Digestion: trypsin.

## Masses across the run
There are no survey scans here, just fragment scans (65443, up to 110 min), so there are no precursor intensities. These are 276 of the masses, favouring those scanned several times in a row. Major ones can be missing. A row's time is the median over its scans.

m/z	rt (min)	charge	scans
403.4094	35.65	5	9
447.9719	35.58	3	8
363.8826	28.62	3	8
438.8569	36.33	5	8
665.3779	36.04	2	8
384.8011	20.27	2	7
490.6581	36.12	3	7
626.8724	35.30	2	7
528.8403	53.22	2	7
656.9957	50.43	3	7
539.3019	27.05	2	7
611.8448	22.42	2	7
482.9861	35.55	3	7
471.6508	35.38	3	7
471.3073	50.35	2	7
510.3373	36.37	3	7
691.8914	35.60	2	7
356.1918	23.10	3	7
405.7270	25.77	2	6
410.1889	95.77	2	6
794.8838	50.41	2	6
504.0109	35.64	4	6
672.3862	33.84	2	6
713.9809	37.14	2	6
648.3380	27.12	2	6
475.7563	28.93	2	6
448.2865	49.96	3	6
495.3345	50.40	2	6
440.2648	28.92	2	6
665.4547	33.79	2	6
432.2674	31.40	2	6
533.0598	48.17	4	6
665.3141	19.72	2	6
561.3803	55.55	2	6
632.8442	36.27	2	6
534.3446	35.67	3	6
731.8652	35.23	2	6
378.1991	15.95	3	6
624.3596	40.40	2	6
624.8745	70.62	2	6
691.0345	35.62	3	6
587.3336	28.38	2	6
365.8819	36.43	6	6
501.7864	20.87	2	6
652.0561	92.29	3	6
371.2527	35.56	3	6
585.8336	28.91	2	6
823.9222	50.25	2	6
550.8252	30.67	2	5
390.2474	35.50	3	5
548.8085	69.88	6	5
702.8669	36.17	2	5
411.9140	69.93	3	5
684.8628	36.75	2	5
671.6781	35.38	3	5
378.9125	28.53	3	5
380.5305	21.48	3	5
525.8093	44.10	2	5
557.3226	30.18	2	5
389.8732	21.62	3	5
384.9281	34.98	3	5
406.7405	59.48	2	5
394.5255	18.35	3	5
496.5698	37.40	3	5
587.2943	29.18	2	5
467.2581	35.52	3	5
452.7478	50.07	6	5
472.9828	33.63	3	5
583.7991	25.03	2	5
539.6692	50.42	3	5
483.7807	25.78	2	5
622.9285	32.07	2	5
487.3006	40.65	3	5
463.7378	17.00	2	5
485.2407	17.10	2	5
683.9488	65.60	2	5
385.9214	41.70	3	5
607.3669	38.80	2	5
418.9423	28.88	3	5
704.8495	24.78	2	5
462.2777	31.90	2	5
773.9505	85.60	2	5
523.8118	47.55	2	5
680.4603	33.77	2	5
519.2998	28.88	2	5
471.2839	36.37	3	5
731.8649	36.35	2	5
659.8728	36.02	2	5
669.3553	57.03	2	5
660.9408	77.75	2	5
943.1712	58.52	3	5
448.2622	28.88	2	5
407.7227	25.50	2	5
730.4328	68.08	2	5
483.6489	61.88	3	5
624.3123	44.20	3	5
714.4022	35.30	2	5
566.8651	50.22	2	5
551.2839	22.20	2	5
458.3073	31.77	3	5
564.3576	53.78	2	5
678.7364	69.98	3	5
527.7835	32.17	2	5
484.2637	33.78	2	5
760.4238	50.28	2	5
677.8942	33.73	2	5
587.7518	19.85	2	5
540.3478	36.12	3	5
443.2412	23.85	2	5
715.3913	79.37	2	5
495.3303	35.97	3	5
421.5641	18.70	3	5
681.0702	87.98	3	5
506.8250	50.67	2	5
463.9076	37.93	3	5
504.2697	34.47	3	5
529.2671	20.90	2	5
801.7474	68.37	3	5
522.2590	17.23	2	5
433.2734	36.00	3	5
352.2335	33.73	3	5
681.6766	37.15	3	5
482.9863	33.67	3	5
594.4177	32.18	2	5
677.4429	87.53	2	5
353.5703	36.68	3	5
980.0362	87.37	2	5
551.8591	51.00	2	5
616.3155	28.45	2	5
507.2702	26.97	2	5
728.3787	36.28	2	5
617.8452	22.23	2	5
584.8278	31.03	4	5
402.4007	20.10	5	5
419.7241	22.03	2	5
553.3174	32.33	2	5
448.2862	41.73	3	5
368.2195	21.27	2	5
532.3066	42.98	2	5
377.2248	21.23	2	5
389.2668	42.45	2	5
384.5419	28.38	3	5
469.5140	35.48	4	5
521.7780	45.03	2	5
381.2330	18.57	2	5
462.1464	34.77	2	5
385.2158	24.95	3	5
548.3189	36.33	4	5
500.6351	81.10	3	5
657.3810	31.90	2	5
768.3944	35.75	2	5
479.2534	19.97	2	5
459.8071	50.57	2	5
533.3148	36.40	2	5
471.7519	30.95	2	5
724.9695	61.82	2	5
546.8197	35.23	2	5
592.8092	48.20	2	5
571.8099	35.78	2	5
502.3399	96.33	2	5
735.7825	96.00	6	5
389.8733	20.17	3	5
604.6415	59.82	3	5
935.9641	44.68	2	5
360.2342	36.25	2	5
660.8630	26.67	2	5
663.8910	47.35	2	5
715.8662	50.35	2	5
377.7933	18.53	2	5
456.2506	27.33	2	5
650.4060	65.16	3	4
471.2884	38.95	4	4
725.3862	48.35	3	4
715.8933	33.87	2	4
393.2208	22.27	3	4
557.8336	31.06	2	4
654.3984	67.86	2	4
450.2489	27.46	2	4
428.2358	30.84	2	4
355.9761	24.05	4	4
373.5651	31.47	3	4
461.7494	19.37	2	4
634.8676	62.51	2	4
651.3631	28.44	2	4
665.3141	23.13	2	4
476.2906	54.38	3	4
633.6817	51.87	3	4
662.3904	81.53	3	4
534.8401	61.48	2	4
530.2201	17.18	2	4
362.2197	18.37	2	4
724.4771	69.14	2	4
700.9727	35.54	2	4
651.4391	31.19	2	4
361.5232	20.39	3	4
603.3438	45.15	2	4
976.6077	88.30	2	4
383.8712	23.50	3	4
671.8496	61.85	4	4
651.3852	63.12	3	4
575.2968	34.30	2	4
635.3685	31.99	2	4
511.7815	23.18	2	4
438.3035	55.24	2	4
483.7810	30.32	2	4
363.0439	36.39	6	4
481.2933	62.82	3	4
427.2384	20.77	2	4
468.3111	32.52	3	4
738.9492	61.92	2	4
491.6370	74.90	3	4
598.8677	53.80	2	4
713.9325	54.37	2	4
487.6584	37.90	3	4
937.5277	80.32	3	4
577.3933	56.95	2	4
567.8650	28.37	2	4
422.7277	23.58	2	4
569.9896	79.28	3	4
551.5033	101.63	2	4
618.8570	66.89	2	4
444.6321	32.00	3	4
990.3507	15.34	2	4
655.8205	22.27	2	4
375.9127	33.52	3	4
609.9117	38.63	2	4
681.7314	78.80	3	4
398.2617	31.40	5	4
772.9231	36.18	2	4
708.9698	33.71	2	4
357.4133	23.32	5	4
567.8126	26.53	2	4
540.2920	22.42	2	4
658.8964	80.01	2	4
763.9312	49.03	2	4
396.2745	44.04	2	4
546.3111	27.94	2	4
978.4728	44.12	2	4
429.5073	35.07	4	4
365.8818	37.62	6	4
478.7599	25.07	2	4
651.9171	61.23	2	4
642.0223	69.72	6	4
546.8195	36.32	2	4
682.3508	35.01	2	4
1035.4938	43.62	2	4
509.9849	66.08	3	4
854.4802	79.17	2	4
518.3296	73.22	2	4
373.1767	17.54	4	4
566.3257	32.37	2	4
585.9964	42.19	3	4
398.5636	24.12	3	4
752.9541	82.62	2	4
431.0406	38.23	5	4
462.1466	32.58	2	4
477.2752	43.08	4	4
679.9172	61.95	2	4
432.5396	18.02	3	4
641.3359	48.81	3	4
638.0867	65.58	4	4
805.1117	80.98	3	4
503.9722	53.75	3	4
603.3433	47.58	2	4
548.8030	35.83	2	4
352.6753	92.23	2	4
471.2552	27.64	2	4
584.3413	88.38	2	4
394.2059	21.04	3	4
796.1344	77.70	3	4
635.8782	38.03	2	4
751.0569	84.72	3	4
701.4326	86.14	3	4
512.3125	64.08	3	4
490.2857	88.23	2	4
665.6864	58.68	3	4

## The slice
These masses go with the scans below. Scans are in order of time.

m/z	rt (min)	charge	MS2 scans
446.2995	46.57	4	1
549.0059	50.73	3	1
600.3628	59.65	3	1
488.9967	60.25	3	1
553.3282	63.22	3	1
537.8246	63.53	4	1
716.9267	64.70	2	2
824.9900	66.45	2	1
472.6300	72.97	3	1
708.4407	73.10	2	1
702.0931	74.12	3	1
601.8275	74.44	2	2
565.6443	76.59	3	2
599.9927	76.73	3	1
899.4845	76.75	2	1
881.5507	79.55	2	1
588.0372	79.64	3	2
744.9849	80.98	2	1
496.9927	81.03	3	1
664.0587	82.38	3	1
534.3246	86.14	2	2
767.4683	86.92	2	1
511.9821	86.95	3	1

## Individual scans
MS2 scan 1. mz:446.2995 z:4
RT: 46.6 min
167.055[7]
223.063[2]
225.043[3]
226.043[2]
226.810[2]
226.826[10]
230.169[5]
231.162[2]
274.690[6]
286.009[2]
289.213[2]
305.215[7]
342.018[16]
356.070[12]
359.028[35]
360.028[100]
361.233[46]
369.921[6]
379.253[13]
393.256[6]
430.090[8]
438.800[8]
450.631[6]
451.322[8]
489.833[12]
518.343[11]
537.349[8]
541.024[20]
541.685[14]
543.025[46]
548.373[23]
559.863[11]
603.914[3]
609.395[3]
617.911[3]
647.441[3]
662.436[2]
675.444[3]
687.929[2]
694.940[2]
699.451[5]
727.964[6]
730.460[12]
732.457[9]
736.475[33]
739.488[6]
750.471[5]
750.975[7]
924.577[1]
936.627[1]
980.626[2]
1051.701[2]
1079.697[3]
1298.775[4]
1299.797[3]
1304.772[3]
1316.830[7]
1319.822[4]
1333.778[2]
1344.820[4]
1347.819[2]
Fragment matches: y1 +K(tmtpro) 451.322 | y2 +P 548.373 | y2 2+ 274.690 | y3 +V 647.441 | b1 2+ +(tmtpro)-R 231.162 | b4 3+ +K(tmtpro)IE 379.253 | b5 2+ +V 617.911 | b2-NH3 2+ 438.800 | b4-NH3 2+ 559.863 | b5-NH3 2+ 609.395 | tag ion 305.215
Top candidate: (tmtpro)-RK(tmtpro)IEVPK(tmtpro)
Probability: 55%

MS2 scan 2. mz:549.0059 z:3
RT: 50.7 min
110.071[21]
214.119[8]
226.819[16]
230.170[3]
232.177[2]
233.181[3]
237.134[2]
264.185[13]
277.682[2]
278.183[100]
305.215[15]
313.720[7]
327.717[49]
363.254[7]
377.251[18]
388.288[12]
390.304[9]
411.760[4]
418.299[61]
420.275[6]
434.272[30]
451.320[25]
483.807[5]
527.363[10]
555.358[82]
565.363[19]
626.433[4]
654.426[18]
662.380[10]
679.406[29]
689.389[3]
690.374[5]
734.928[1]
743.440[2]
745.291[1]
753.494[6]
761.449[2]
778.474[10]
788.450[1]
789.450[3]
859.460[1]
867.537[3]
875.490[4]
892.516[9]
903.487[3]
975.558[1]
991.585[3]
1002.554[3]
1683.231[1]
Fragment matches: y1 +K(tmtpro) 451.320 | y2 +N 565.363 | y3 +N 679.406 | y4 +V 778.474 | y5 +N 892.516 | y6 +V 991.585 | b1 +(tmtpro)-I 418.299 | b2 +H 555.358 | b2 2+ 278.183 | b3 +V 654.426 | b3 2+ 327.717 | b4 +V 753.494 | b4 2+ 377.251 | b5 +N 867.537 | b5 2+ 434.272 | b6 2+ +V 483.807 | y3-NH3 662.380 | y4-NH3 761.449 | y5-NH3 875.490 | a1 390.304 | a2 527.363 | a3 626.433 | internal VN 214.119 | internal HV 237.134 | H immonium 110.071 | tag ion 305.215
Top candidate: (tmtpro)-IHVVNVNNK(tmtpro)
Probability: 99%

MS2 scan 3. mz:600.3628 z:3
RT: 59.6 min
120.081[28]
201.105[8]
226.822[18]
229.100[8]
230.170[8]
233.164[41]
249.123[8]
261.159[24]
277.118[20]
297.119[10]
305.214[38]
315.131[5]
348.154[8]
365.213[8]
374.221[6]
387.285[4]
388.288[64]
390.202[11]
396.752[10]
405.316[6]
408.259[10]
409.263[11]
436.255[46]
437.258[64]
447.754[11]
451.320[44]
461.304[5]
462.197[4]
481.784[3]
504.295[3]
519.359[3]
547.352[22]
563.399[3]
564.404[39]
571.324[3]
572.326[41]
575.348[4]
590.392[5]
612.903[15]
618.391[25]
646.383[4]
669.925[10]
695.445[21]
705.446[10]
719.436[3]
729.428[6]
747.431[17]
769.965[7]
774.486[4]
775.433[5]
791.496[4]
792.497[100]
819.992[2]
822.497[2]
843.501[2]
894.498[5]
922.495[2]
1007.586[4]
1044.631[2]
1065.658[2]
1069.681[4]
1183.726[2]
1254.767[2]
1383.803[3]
Fragment matches: y1 +K(tmtpro) 451.320 | y2 +L 564.404 | y3 +M 695.445 | y4 +P 792.497 | y4 2+ 396.752 | y5 2+ +K(tmtpro) 612.903 | y6 2+ +N 669.925 | y7 2+ +A 705.446 | y8 2+ +E 769.965 | y9 2+ +F 843.501 | b2 +IF 261.159 | b3 +E 390.202 | b6 +ANK(tmtpro) 1007.586 | b6 2+ 504.295 | y4-H2O 774.486 | a2 233.164 | internal PM-CO 201.105 | internal PM 229.100 | internal FE-CO 249.123 | internal FE 277.118 | internal EAN-H2O 297.119 | internal EAN 315.131 | internal FEA 348.154 | internal FEAN 462.197 | internal NK(tmtpro)-CO 519.359 | internal NK(tmtpro) 547.352 | internal ANK(tmtpro) 618.391 | internal EANK(tmtpro) 747.431 | F immonium 120.081 | tag ion 305.214
Top candidate: IFEANK(tmtpro)PMLK(tmtpro)
Probability: 99%

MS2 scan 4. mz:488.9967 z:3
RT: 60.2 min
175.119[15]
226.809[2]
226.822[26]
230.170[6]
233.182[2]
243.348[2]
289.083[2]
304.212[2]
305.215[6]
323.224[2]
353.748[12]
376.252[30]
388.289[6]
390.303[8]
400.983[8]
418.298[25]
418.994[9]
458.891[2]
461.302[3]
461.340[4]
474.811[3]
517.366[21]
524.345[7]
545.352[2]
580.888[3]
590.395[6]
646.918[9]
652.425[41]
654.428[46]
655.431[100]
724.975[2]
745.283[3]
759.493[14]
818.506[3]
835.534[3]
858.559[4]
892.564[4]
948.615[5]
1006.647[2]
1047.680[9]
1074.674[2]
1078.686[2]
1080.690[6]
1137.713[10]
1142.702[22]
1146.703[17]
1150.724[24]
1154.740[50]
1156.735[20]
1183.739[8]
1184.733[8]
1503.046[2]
Fragment matches: y1 +R 175.119 | y2 2+ +K(tmtpro) 304.212 | y3 2+ +V 353.748 | y4 +E 835.534 | y5 +I 948.615 | y5 2+ 474.811 | y6 +V 1047.680 | y6 2+ 524.345 | b1 +(tmtpro)-I 418.298 | b2 +V 517.366 | b4 +IE 759.493 | b5 +V 858.559 | y2-NH3 590.395 | y4-NH3 818.506 | a1 390.303 | tag ion 305.215
Top candidate: (tmtpro)-IVIEVK(tmtpro)R
Probability: 99%

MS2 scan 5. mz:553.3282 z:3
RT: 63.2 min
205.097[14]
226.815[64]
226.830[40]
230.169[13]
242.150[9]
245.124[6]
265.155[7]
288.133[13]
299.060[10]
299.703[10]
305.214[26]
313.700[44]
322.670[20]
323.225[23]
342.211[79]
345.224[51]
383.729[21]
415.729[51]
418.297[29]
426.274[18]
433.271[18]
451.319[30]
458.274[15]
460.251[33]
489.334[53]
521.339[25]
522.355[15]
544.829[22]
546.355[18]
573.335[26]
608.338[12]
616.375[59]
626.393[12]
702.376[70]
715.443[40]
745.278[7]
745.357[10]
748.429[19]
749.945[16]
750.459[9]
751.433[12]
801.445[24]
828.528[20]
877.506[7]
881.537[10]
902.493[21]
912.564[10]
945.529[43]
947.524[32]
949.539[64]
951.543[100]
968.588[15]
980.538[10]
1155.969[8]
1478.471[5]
Fragment matches: y6 616.375 | y7 +V 715.443 | y8 +I 828.528 | b1 +(tmtpro)-I 418.297 | b2 +A 489.334 | b3 +H 626.393 | b3 2+ 313.700 | b4 2+ +G 342.211 | b5 2+ +M(ox) 415.729 | y2-NH3 245.124 | y10-CH4SO 968.588 | internal GAL 242.150 | tag ion 305.214
Top candidate: (tmtpro)-IAHGM(ox)IVGALISR
Probability: 99%

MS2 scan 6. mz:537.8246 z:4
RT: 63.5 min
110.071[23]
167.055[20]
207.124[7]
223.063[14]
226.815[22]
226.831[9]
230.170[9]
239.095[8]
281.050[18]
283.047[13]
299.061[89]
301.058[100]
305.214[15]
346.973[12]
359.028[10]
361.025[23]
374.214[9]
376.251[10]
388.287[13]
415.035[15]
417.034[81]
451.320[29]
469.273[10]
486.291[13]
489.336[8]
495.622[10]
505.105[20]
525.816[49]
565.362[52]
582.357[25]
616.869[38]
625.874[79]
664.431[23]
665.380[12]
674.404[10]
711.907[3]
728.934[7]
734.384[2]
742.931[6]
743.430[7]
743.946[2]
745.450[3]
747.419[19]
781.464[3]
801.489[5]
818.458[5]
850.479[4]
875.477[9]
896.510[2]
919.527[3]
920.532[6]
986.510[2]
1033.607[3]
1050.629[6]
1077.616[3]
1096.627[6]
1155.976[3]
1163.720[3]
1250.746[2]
Fragment matches: y1 +K(tmtpro) 451.320 | y2 +N 565.362 | y3 +V 664.431 | y4 +H 801.489 | b5 2+ 469.273 | b6 +L 1050.629 | b6 2+ 525.816 | b7 +I 1163.720 | b7 2+ 582.357 | b8 +S 1250.746 | b8 2+ 625.874 | b9 2+ +P 674.404 | b10 2+ +H 742.931 | b10 3+ 495.622 | b5-H2O 919.527 | b6-NH3 1033.607 | b8-H2O 2+ 616.869 | H immonium 110.071 | tag ion 305.214 | b10 2+ M+1 743.430
Top candidate: (tmtpro)-ERFTVLISPHVNK(tmtpro)
Probability: 99%

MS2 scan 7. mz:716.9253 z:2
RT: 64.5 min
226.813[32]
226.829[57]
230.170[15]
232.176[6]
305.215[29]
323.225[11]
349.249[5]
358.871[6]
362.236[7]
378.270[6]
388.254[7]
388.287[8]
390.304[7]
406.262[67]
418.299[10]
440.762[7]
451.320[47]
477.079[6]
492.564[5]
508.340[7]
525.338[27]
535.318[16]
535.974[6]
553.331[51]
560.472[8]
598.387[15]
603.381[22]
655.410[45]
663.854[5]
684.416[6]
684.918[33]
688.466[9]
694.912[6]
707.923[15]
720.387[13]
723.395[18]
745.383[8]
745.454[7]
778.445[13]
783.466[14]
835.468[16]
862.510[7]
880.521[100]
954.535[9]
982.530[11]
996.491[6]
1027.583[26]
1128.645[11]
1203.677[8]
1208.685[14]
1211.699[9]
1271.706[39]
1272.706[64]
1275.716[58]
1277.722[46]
Fragment matches: y1 +K(tmtpro) 451.320 | y2 +F 598.387 | y3 +G 655.410 | y4 +Q 783.466 | y5 +P 880.521 | y5 2+ 440.762 | y6 +F 1027.583 | b1 +(tmtpro)-T 406.262 | b2 +F 553.331 | b4 +PQ 778.445 | b5 +G 835.468 | b6 +F 982.530 | b2-H2O 535.318 | a1 378.270 | a2 525.338 | a6 954.535 | prec-H2O 2+ 707.923 | tag ion 305.215
Top candidate: (tmtpro)-TFPQGFK(tmtpro)
Probability: 99%

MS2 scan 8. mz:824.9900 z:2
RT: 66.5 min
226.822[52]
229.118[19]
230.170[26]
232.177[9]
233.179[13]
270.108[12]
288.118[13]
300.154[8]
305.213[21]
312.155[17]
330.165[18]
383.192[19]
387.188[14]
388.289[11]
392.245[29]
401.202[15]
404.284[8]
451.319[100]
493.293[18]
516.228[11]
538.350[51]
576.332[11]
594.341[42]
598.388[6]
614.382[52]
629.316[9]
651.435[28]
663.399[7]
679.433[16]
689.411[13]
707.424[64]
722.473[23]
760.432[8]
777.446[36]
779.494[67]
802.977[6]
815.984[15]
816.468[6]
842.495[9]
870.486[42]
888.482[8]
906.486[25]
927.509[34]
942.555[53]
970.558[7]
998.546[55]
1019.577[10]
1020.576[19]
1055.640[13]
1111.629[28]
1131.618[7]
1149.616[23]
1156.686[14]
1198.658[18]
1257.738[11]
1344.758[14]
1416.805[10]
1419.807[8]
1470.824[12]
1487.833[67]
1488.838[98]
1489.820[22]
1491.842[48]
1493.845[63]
Fragment matches: y1 +K(tmtpro) 451.319 | y2 +S 538.350 | y3 +L 651.435 | y4 +A 722.473 | y5 +G 779.494 | y6 +Y 942.555 | y7 +L 1055.640 | y8 +T 1156.686 | y9 +T 1257.738 | b1 +(tmtpro)-S 392.245 | b2 +T 493.293 | b3 +T 594.341 | b4 +L 707.424 | b5 +Y 870.486 | b6 +G 927.509 | b7 +A 998.546 | b8 +L 1111.629 | b9 +S 1198.658 | b3-H2O 576.332 | b4-H2O 689.411 | a4 679.433 | a5 842.495 | prec-H2O 2+ 815.984 | tag ion 305.213
Top candidate: (tmtpro)-STTLYGALSK(tmtpro)
Probability: 99%

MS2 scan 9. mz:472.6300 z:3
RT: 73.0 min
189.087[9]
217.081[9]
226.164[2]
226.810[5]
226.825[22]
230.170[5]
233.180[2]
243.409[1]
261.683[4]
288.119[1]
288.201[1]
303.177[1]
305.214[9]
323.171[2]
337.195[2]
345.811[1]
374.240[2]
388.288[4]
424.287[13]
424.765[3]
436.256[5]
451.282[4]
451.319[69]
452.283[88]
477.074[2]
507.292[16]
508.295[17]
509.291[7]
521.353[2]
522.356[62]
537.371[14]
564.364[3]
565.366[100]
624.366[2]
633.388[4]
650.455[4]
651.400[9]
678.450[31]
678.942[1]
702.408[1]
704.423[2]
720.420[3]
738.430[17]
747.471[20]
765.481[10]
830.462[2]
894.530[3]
Fragment matches: y1 +K(tmtpro) 451.319 | y1 2+ 226.164 | y2 +A 522.356 | y2 2+ 261.683 | y3 +E 651.400 | y4 +S 738.430 | b1 +(tmtpro)-F 452.283 | b2 +I 565.366 | b3 +L 678.450 | b4 +S 765.481 | b5 +E 894.530 | y3-H2O 633.388 | y4-H2O 720.420 | b4-H2O 747.471 | a1 424.287 | a2 537.371 | a3 650.455 | internal SE-CO 189.087 | internal SE 217.081 | internal SEA 288.119 | tag ion 305.214
Top candidate: (tmtpro)-FILSEAK(tmtpro)
Probability: 99%

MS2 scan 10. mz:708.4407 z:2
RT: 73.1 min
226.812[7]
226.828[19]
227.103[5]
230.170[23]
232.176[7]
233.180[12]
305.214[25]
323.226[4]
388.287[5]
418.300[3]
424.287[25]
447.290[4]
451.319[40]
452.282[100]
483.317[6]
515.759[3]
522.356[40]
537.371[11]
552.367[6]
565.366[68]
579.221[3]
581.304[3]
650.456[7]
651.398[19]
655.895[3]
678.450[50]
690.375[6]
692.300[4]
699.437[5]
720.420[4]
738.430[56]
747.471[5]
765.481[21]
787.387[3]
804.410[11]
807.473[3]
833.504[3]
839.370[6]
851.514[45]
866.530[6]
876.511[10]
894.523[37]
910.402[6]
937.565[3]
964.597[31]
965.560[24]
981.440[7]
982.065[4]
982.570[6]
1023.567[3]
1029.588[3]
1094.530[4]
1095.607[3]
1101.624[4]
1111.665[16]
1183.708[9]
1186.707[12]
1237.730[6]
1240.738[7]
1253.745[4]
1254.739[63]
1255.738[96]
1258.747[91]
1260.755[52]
Same neutral mass as scan 9, in a different charge state and at about the same time. The peaks in common include scan 9's b2, b3, b4, b5, y1, y2, y3 and y4.
Fragment matches: y1 +K(tmtpro) 451.319 | y2 +A 522.356 | y3 +E 651.398 | y4 +S 738.430 | y5 +L 851.514 | y6 +I 964.597 | b1 +(tmtpro)-F 452.282 | b2 +I 565.366 | b3 +L 678.450 | b4 +S 765.481 | b5 +E 894.523 | b6 +A 965.560 | y4-H2O 720.420 | y5-H2O 833.504 | b4-H2O 747.471 | b5-H2O 876.511 | a1 424.287 | a2 537.371 | a3 650.456 | a5 866.530 | a6 937.565 | prec-H2O 2+ 699.437 | tag ion 305.214
Top candidate: (tmtpro)-FILSEAK(tmtpro)
Probability: 99%

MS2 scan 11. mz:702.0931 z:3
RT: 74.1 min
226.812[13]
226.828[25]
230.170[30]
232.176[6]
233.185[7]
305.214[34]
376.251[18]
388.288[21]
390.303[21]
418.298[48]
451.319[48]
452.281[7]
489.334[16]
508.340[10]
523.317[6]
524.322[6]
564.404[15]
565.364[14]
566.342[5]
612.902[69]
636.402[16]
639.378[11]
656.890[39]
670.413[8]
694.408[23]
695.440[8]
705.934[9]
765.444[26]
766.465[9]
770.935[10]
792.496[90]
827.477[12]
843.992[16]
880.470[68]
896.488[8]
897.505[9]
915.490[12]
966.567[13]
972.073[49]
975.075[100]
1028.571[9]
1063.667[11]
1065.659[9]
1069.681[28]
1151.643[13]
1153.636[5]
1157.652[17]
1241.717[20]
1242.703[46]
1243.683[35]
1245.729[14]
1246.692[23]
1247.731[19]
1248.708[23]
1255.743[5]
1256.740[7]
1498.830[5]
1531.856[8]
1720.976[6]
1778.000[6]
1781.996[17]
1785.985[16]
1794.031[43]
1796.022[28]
Compared with scan 3, the neutral mass is about 305.19 Da heavier. The peaks in common include that scan's y1, y2, y3, y4 and y5 2+. Moved by the same mass, divided by the ion's charge: scan 3's b6 2+ to 656.890.
Fragment matches: y1 +K(tmtpro) 451.319 | y2 +L 564.404 | y3 +M 695.440 | y4 +P 792.496 | y5 2+ +K(tmtpro) 612.902 | y6 2+ +N(deam) 670.413 | y7 2+ +A 705.934 | y9 2+ +FE 843.992 | b1 +(tmtpro)-I 418.298 | b2 +F 565.364 | b3 +E 694.408 | b4 +A 765.444 | b5 +N(deam) 880.470 | b6 2+ +K(tmtpro) 656.890 | b8 2+ +PM 770.935 | b9 2+ +L 827.477 | a1 390.303 | tag ion 305.214
Top candidate: (tmtpro)-IFEAN(deam)K(tmtpro)PMLK(tmtpro)
Probability: 99%

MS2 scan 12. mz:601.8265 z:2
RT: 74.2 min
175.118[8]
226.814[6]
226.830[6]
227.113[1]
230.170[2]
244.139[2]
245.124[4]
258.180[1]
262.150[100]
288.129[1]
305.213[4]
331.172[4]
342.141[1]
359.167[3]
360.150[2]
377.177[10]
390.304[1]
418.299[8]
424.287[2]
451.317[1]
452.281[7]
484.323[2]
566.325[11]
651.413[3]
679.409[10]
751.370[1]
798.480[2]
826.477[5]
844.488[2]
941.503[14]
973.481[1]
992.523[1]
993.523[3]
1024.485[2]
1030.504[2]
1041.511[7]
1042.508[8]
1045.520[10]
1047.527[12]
Fragment matches: y1 +R 175.118 | y2 +S 262.150 | y3 +N(deam) 377.177 | y6 +NLF 751.370 | b1 +(tmtpro)-F 452.281 | b2 +N 566.325 | b3 +L 679.409 | b4 +F 826.477 | b5 +N(deam) 941.503 | y2-H2O 244.139 | y2-NH3 245.124 | y3-H2O 359.167 | y3-NH3 360.150 | a1 424.287 | a3 651.413 | a4 798.480 | tag ion 305.213
Top candidate: (tmtpro)-FNLFN(deam)SR
Probability: 99%

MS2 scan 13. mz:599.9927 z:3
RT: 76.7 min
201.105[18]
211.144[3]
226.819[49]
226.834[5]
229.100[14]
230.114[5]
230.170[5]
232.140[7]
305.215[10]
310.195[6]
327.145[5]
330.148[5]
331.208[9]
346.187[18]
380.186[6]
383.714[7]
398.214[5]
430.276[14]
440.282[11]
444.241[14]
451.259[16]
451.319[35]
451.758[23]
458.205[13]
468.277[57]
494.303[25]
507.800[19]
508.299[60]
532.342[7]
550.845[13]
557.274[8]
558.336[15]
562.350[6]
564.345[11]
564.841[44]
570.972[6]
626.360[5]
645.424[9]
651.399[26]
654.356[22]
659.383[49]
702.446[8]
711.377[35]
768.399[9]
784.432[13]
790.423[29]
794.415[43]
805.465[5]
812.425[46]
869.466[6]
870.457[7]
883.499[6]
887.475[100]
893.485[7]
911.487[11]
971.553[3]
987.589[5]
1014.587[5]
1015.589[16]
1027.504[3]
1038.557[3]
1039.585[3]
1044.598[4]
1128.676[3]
Fragment matches: y2 +GR 232.140 | y3 +V 331.208 | y4 +V 430.276 | y5 +Q 558.336 | y6 +T 659.383 | y7 +M 790.423 | y8 +P 887.475 | y8 2+ 444.241 | b1 +(tmtpro)-Y 468.277 | b2 +W 654.356 | b3 +G 711.377 | b4 +T 812.425 | b5 +V 911.487 | y8-H2O 869.466 | b4-H2O 794.415 | b5-H2O 893.485 | a1 440.282 | a2 626.360 | a4 784.432 | a5 883.499 | internal PM-CO 201.105 | internal PM 229.100 | internal TQ 230.114 | internal PMT 330.148 | internal PMTQ 458.205 | internal PMTQV 557.274 | tag ion 305.215
Top candidate: (tmtpro)-YWGTVPMTQVVGR
Probability: 99%

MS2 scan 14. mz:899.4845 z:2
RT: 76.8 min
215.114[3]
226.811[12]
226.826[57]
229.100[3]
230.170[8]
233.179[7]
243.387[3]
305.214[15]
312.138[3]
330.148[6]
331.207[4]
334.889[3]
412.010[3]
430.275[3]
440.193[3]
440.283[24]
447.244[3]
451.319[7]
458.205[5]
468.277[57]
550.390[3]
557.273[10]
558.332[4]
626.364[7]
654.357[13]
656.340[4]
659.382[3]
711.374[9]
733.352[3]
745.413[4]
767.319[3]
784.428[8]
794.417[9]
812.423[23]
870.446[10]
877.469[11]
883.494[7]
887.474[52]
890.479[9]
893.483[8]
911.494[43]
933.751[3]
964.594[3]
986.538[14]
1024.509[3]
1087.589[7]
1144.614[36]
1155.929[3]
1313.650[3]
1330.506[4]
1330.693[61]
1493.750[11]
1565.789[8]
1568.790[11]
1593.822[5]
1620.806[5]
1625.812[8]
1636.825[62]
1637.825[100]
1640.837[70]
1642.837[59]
The same neutral mass as scan 13, in a different charge state and at about the same time. The peaks in common include scan 13's b3, b4, b5, y3, y4, y5, y6 and y8.
Fragment matches: y3 +VGR 331.207 | y4 +V 430.275 | y5 +Q 558.332 | y6 +T 659.382 | y8 +PM 887.474 | y9 +V 986.538 | y10 +T 1087.589 | y11 +G 1144.614 | y12 +W 1330.693 | b1 +(tmtpro)-Y 468.277 | b2 +W 654.357 | b3 +G 711.374 | b4 +T 812.423 | b5 +V 911.494 | y2-NH3 215.114 | y8-NH3 870.446 | y12-NH3 1313.650 | b4-H2O 794.417 | b5-H2O 893.483 | a1 440.283 | a2 626.364 | a4 784.428 | a5 883.494 | prec-H2O 2+ 890.479 | internal PM 229.100 | internal PMT-H2O 312.138 | internal PMT 330.148 | internal PMTQ 458.205 | internal PMTQV 557.273 | internal PMTQVV 656.340 | tag ion 305.214
Top candidate: (tmtpro)-YWGTVPMTQVVGR
Probability: 99%

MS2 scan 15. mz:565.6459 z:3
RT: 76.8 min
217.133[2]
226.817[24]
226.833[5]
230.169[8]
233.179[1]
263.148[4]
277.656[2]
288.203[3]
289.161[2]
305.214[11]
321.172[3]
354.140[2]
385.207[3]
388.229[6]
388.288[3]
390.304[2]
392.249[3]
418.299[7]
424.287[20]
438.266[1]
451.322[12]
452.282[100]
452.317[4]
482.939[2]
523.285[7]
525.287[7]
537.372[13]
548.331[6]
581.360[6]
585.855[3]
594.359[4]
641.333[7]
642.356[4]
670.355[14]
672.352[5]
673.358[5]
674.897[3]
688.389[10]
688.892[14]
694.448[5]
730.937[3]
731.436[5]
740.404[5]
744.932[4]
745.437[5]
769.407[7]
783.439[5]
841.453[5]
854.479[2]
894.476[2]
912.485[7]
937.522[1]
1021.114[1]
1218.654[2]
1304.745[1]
Fragment matches: y2 +LR 288.203 | y4 2+ +HE 277.656 | y5 +S 641.333 | y5 2+ 321.172 | y6 +V 740.404 | y7 +T 841.453 | y8 +A 912.485 | b1 +(tmtpro)-S 392.249 | b2 +M 523.285 | b3 +F 670.355 | b4 +L 783.439 | b5 +A 854.479 | y8-H2O 894.476 | a3 642.356 | tag ion 305.214
Top candidate: (tmtpro)-SMFLATVSHELR
Probability: 99%
Probable second peptide in the scan: (tmtpro)-TAELRPLTMGLPFHVNR, charge 4, m/z 564.82; its peaks: y2 289.161 | y3 388.229 | y4 525.287 | y5 672.352 | y6 769.407

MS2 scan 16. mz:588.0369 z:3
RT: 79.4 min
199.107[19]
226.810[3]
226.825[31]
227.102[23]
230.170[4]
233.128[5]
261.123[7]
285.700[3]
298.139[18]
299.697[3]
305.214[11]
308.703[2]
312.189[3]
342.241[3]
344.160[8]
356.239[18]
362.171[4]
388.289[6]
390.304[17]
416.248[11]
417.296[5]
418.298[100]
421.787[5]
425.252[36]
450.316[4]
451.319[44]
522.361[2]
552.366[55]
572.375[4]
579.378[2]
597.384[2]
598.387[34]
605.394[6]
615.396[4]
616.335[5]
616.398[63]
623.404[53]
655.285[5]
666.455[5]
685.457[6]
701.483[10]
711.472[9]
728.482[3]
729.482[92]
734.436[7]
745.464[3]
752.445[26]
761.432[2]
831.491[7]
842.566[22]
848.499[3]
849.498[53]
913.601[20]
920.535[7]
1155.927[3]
Fragment matches: y1 +K(tmtpro) 451.319 | y2 +T 552.366 | y3 +A 623.404 | y4 +E 752.445 | y5 +P 849.498 | y5 2+ 425.252 | y6 +A 920.535 | b1 +(tmtpro)-I 418.298 | b3 +PT 616.398 | b4 +I 729.482 | b5 +L 842.566 | b6 +A 913.601 | y3-H2O 605.394 | y4-H2O 734.436 | y5-H2O 831.491 | y5-H2O 2+ 416.248 | b3-H2O 598.387 | b4-H2O 711.472 | a1 390.304 | a4 701.483 | internal PT 199.107 | internal PE 227.102 | internal APE 298.139 | internal PTI 312.189 | tag ion 305.214
Top candidate: (tmtpro)-IPTILAPEATK(tmtpro)
Probability: 99%

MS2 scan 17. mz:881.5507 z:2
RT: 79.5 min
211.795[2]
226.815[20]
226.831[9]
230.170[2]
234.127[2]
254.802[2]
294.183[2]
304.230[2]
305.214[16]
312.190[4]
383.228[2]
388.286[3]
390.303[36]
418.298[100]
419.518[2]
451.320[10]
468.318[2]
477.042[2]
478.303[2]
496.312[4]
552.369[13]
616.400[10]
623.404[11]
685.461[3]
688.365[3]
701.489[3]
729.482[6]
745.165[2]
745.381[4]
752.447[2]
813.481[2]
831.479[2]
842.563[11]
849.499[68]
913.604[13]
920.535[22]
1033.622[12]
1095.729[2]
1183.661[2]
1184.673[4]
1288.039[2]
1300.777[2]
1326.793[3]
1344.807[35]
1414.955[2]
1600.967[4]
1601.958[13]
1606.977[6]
The same neutral mass as scan 16, in a different charge state and at about the same time. Shared peaks include scan 16's b5, b6, y1, y2, y3, y4, y5 and y6.
Fragment matches: y1 +K(tmtpro) 451.320 | y2 +T 552.369 | y3 +A 623.404 | y4 +E 752.447 | y5 +P 849.499 | y6 +A 920.535 | y7 +L 1033.622 | y10 +PTI 1344.807 | b1 +(tmtpro)-I 418.298 | b3 +PT 616.400 | b4 +I 729.482 | b5 +L 842.563 | b6 +A 913.604 | y10-H2O 1326.793 | a1 390.303 | a4 701.489 | internal PTI-H2O 294.183 | internal PTI 312.190 | internal PTILA 496.312 | tag ion 305.214
Top candidate: (tmtpro)-IPTILAPEATK(tmtpro)
Probability: 99%

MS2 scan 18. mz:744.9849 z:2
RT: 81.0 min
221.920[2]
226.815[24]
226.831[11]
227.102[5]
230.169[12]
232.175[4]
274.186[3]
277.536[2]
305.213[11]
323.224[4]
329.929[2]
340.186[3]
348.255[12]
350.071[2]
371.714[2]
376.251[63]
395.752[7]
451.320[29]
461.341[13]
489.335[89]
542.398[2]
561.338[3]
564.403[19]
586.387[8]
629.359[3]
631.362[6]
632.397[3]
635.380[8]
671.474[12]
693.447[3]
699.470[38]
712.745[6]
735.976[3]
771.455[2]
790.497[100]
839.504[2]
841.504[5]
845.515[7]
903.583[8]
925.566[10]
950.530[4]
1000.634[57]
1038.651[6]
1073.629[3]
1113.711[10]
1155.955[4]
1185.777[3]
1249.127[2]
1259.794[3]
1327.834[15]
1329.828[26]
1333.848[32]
Fragment matches: y1 +K(tmtpro) 451.320 | y2 +L 564.403 | y3 +E 693.447 | y4 +P 790.497 | y4 2+ 395.752 | y5 +L 903.583 | y6 +P 1000.634 | y7 +L 1113.711 | b1 +(tmtpro)-A 376.251 | b2 +L 489.335 | b3 +P 586.387 | b4 +L 699.470 | b6 +PE 925.566 | b7 +L 1038.651 | a1 348.255 | a2 461.341 | a4 671.474 | prec-H2O 2+ 735.976 | internal PE 227.102 | internal LPE 340.186 | tag ion 305.213
Top candidate: (tmtpro)-ALPLPELK(tmtpro)
Probability: 99%

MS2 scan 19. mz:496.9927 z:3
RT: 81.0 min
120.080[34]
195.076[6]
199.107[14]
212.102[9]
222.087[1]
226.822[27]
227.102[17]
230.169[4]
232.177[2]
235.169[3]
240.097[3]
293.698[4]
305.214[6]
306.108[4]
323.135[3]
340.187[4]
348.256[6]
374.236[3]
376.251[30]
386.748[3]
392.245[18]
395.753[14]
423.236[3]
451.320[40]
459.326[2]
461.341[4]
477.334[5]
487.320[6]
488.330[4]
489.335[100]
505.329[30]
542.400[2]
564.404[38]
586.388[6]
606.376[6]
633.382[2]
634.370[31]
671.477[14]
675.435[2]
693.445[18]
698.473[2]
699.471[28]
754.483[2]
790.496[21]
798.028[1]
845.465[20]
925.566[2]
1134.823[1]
Same neutral mass as scan 18, at another charge and at about the same time. Recurring here: that scan's b3, b4, b6, y1, y2, y3, y4 and y4 2+.
Fragment matches: y1 +K(tmtpro) 451.320 | y2 +L 564.404 | y3 +E 693.445 | y4 +P 790.496 | y4 2+ 395.753 | b1 +(tmtpro)-A 376.251 | b2 +L 489.335 | b3 +P 586.388 | b4 +L 699.471 | b6 +PE 925.566 | y3-H2O 675.435 | y4-H2O 2+ 386.748 | a1 348.256 | a2 461.341 | a4 671.477 | internal PE-CO 199.107 | internal PE 227.102 | internal LPE 340.187 | tag ion 305.214
Top candidate: (tmtpro)-ALPLPELK(tmtpro)
Probability: 99%

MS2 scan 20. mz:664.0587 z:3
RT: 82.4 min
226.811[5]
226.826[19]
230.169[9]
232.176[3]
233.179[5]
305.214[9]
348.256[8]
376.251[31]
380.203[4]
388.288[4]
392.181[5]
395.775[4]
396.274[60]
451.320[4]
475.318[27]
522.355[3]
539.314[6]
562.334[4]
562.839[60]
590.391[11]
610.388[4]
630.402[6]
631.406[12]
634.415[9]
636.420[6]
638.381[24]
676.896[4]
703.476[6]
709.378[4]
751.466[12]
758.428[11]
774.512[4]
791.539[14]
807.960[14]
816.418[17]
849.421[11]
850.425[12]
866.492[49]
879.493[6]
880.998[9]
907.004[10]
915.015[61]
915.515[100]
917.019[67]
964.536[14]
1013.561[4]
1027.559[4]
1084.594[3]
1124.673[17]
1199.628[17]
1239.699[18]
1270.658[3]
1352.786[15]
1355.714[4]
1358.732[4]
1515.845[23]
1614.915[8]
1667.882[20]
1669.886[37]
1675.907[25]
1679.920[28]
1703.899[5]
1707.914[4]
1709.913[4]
Fragment matches: y4 791.539 | y4 2+ 396.274 | y7 +FAD 1124.673 | y7 2+ 562.839 | y8 +D 1239.699 | y9 +L 1352.786 | y9 2+ 676.896 | y10 +Y 1515.845 | y10 2+ 758.428 | y11 +V 1614.915 | y11 2+ 807.960 | b1 +(tmtpro)-A 376.251 | b2 +V 475.318 | b3 +Y 638.381 | b4 +L 751.466 | b5 +D 866.492 | b6 +F 1013.561 | b7 +A 1084.594 | b8 +D 1199.628 | b9 +A 1270.658 | y2-NH3 590.391 | y3-NH3 703.476 | y4-NH3 774.512 | a1 348.256 | a3 610.388 | internal YLD 392.181 | tag ion 305.214
Top candidate: (tmtpro)-AVYLDFADAIK(tmtpro)R
Probability: 99%

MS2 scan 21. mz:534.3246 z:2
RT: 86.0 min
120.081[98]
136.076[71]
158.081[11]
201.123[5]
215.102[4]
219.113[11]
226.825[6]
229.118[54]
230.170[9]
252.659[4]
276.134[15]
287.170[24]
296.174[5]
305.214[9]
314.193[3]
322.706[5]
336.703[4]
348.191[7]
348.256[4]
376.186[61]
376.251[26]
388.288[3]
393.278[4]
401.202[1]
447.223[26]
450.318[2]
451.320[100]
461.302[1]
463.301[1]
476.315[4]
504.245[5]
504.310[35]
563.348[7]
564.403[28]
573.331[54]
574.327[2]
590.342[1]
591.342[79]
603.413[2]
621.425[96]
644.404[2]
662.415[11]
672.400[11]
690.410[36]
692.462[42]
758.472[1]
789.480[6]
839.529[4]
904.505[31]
Fragment matches: y1 +K(tmtpro) 451.320 | y2 +L 564.403 | y3 +G 621.425 | y5 +AF 839.529 | b2 +ID 229.118 | b4 +AF 447.223 | b5 +G 504.245 | y3-H2O 603.413 | a2 201.123 | internal AF 219.113 | internal AFG 276.134 | F immonium 120.081 | tag ion 305.214
Top candidate: IDAFGLK(tmtpro)
Probability: 55%
Alternative assignments: IDFAGLK(tmtpro), probability 35%

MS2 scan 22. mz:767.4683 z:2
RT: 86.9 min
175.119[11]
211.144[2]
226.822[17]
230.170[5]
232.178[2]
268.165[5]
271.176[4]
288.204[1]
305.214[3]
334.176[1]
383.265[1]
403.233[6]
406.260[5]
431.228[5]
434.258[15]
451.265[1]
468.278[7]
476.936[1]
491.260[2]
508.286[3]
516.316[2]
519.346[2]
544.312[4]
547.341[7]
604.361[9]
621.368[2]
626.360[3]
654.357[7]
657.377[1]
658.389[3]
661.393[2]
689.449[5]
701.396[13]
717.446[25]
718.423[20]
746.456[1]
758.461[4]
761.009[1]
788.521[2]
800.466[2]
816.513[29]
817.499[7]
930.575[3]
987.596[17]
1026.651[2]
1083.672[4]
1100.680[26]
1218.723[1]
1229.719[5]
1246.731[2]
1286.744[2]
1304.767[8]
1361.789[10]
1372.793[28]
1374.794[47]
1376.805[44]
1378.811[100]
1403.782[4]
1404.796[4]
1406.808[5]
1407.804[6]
Fragment matches: y1 +R 175.119 | y2 +L 288.204 | y3 +Y 451.265 | y4 +G 508.286 | y5 +L 621.368 | y6 +P 718.423 | y7 +V 817.499 | y8 +L 930.575 | y9 +G 987.596 | y10 +L 1100.680 | b1 +(tmtpro)-E 434.258 | b2 +L 547.341 | b3 +G 604.361 | b4 +L 717.446 | b5 +V 816.513 | b7 +PL 1026.651 | b8 +G 1083.672 | b9 +Y 1246.731 | y2-NH3 271.176 | y4-NH3 491.260 | y6-NH3 701.396 | y7-NH3 800.466 | a1 406.260 | a2 519.346 | a4 689.449 | a5 788.521 | prec-H2O 2+ 758.461 | internal PLG 268.165 | internal LGY 334.176 | internal LGLV 383.265 | internal PLGY 431.228 | internal PLGYL 544.312 | tag ion 305.214
Top candidate: (tmtpro)-ELGLVPLGYLR
Probability: 99%

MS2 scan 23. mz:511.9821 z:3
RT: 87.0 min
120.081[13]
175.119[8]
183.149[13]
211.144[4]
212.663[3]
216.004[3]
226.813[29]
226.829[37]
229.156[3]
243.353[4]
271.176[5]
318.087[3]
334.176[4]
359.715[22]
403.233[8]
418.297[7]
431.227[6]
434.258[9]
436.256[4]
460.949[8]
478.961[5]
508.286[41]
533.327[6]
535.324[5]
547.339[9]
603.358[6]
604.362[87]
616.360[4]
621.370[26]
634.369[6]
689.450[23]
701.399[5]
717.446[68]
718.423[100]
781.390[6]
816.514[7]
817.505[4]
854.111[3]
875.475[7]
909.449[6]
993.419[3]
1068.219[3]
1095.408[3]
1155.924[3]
Same neutral mass as scan 22, in a different charge state and at about the same time. Shared peaks include scan 22's b2, b3, b4, b5, y1, y4, y5 and y6.
Fragment matches: y1 +R 175.119 | y4 +GYL 508.286 | y5 +L 621.370 | y6 +P 718.423 | y6 2+ 359.715 | b1 +(tmtpro)-E 434.258 | b2 +L 547.339 | b3 +G 604.362 | b4 +L 717.446 | b5 +V 816.514 | y2-NH3 271.176 | y6-NH3 701.399 | a4 689.450 | internal PL-CO 183.149 | internal PL 211.144 | internal LGY 334.176 | internal PLGY 431.227
Top candidate: (tmtpro)-ELGLVPLGYLR
Probability: 99%

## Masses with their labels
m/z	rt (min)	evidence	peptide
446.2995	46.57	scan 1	(tmtpro)-RK(tmtpro)IEVPK(tmtpro) (uncertain)
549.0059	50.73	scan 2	(tmtpro)-IHVVNVNNK(tmtpro)
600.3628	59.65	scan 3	IFEANK(tmtpro)PMLK(tmtpro)
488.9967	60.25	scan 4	(tmtpro)-IVIEVK(tmtpro)R
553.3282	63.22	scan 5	(tmtpro)-IAHGM(ox)IVGALISR
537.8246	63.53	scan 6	(tmtpro)-ERFTVLISPHVNK(tmtpro)
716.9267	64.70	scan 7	(tmtpro)-TFPQGFK(tmtpro)
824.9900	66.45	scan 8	(tmtpro)-STTLYGALSK(tmtpro)
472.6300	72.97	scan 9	(tmtpro)-FILSEAK(tmtpro)
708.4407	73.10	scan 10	(tmtpro)-FILSEAK(tmtpro)
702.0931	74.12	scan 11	(tmtpro)-IFEAN(deam)K(tmtpro)PMLK(tmtpro)
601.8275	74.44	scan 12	(tmtpro)-FNLFN(deam)SR
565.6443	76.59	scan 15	(tmtpro)-SMFLATVSHELR
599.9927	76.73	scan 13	(tmtpro)-YWGTVPMTQVVGR
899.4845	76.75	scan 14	(tmtpro)-YWGTVPMTQVVGR
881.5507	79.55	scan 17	(tmtpro)-IPTILAPEATK(tmtpro)
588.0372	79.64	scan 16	(tmtpro)-IPTILAPEATK(tmtpro)
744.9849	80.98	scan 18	(tmtpro)-ALPLPELK(tmtpro)
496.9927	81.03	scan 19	(tmtpro)-ALPLPELK(tmtpro)
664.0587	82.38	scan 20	(tmtpro)-AVYLDFADAIK(tmtpro)R
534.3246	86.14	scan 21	IDAFGLK(tmtpro) (uncertain)
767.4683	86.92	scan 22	(tmtpro)-ELGLVPLGYLR
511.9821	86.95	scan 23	(tmtpro)-ELGLVPLGYLR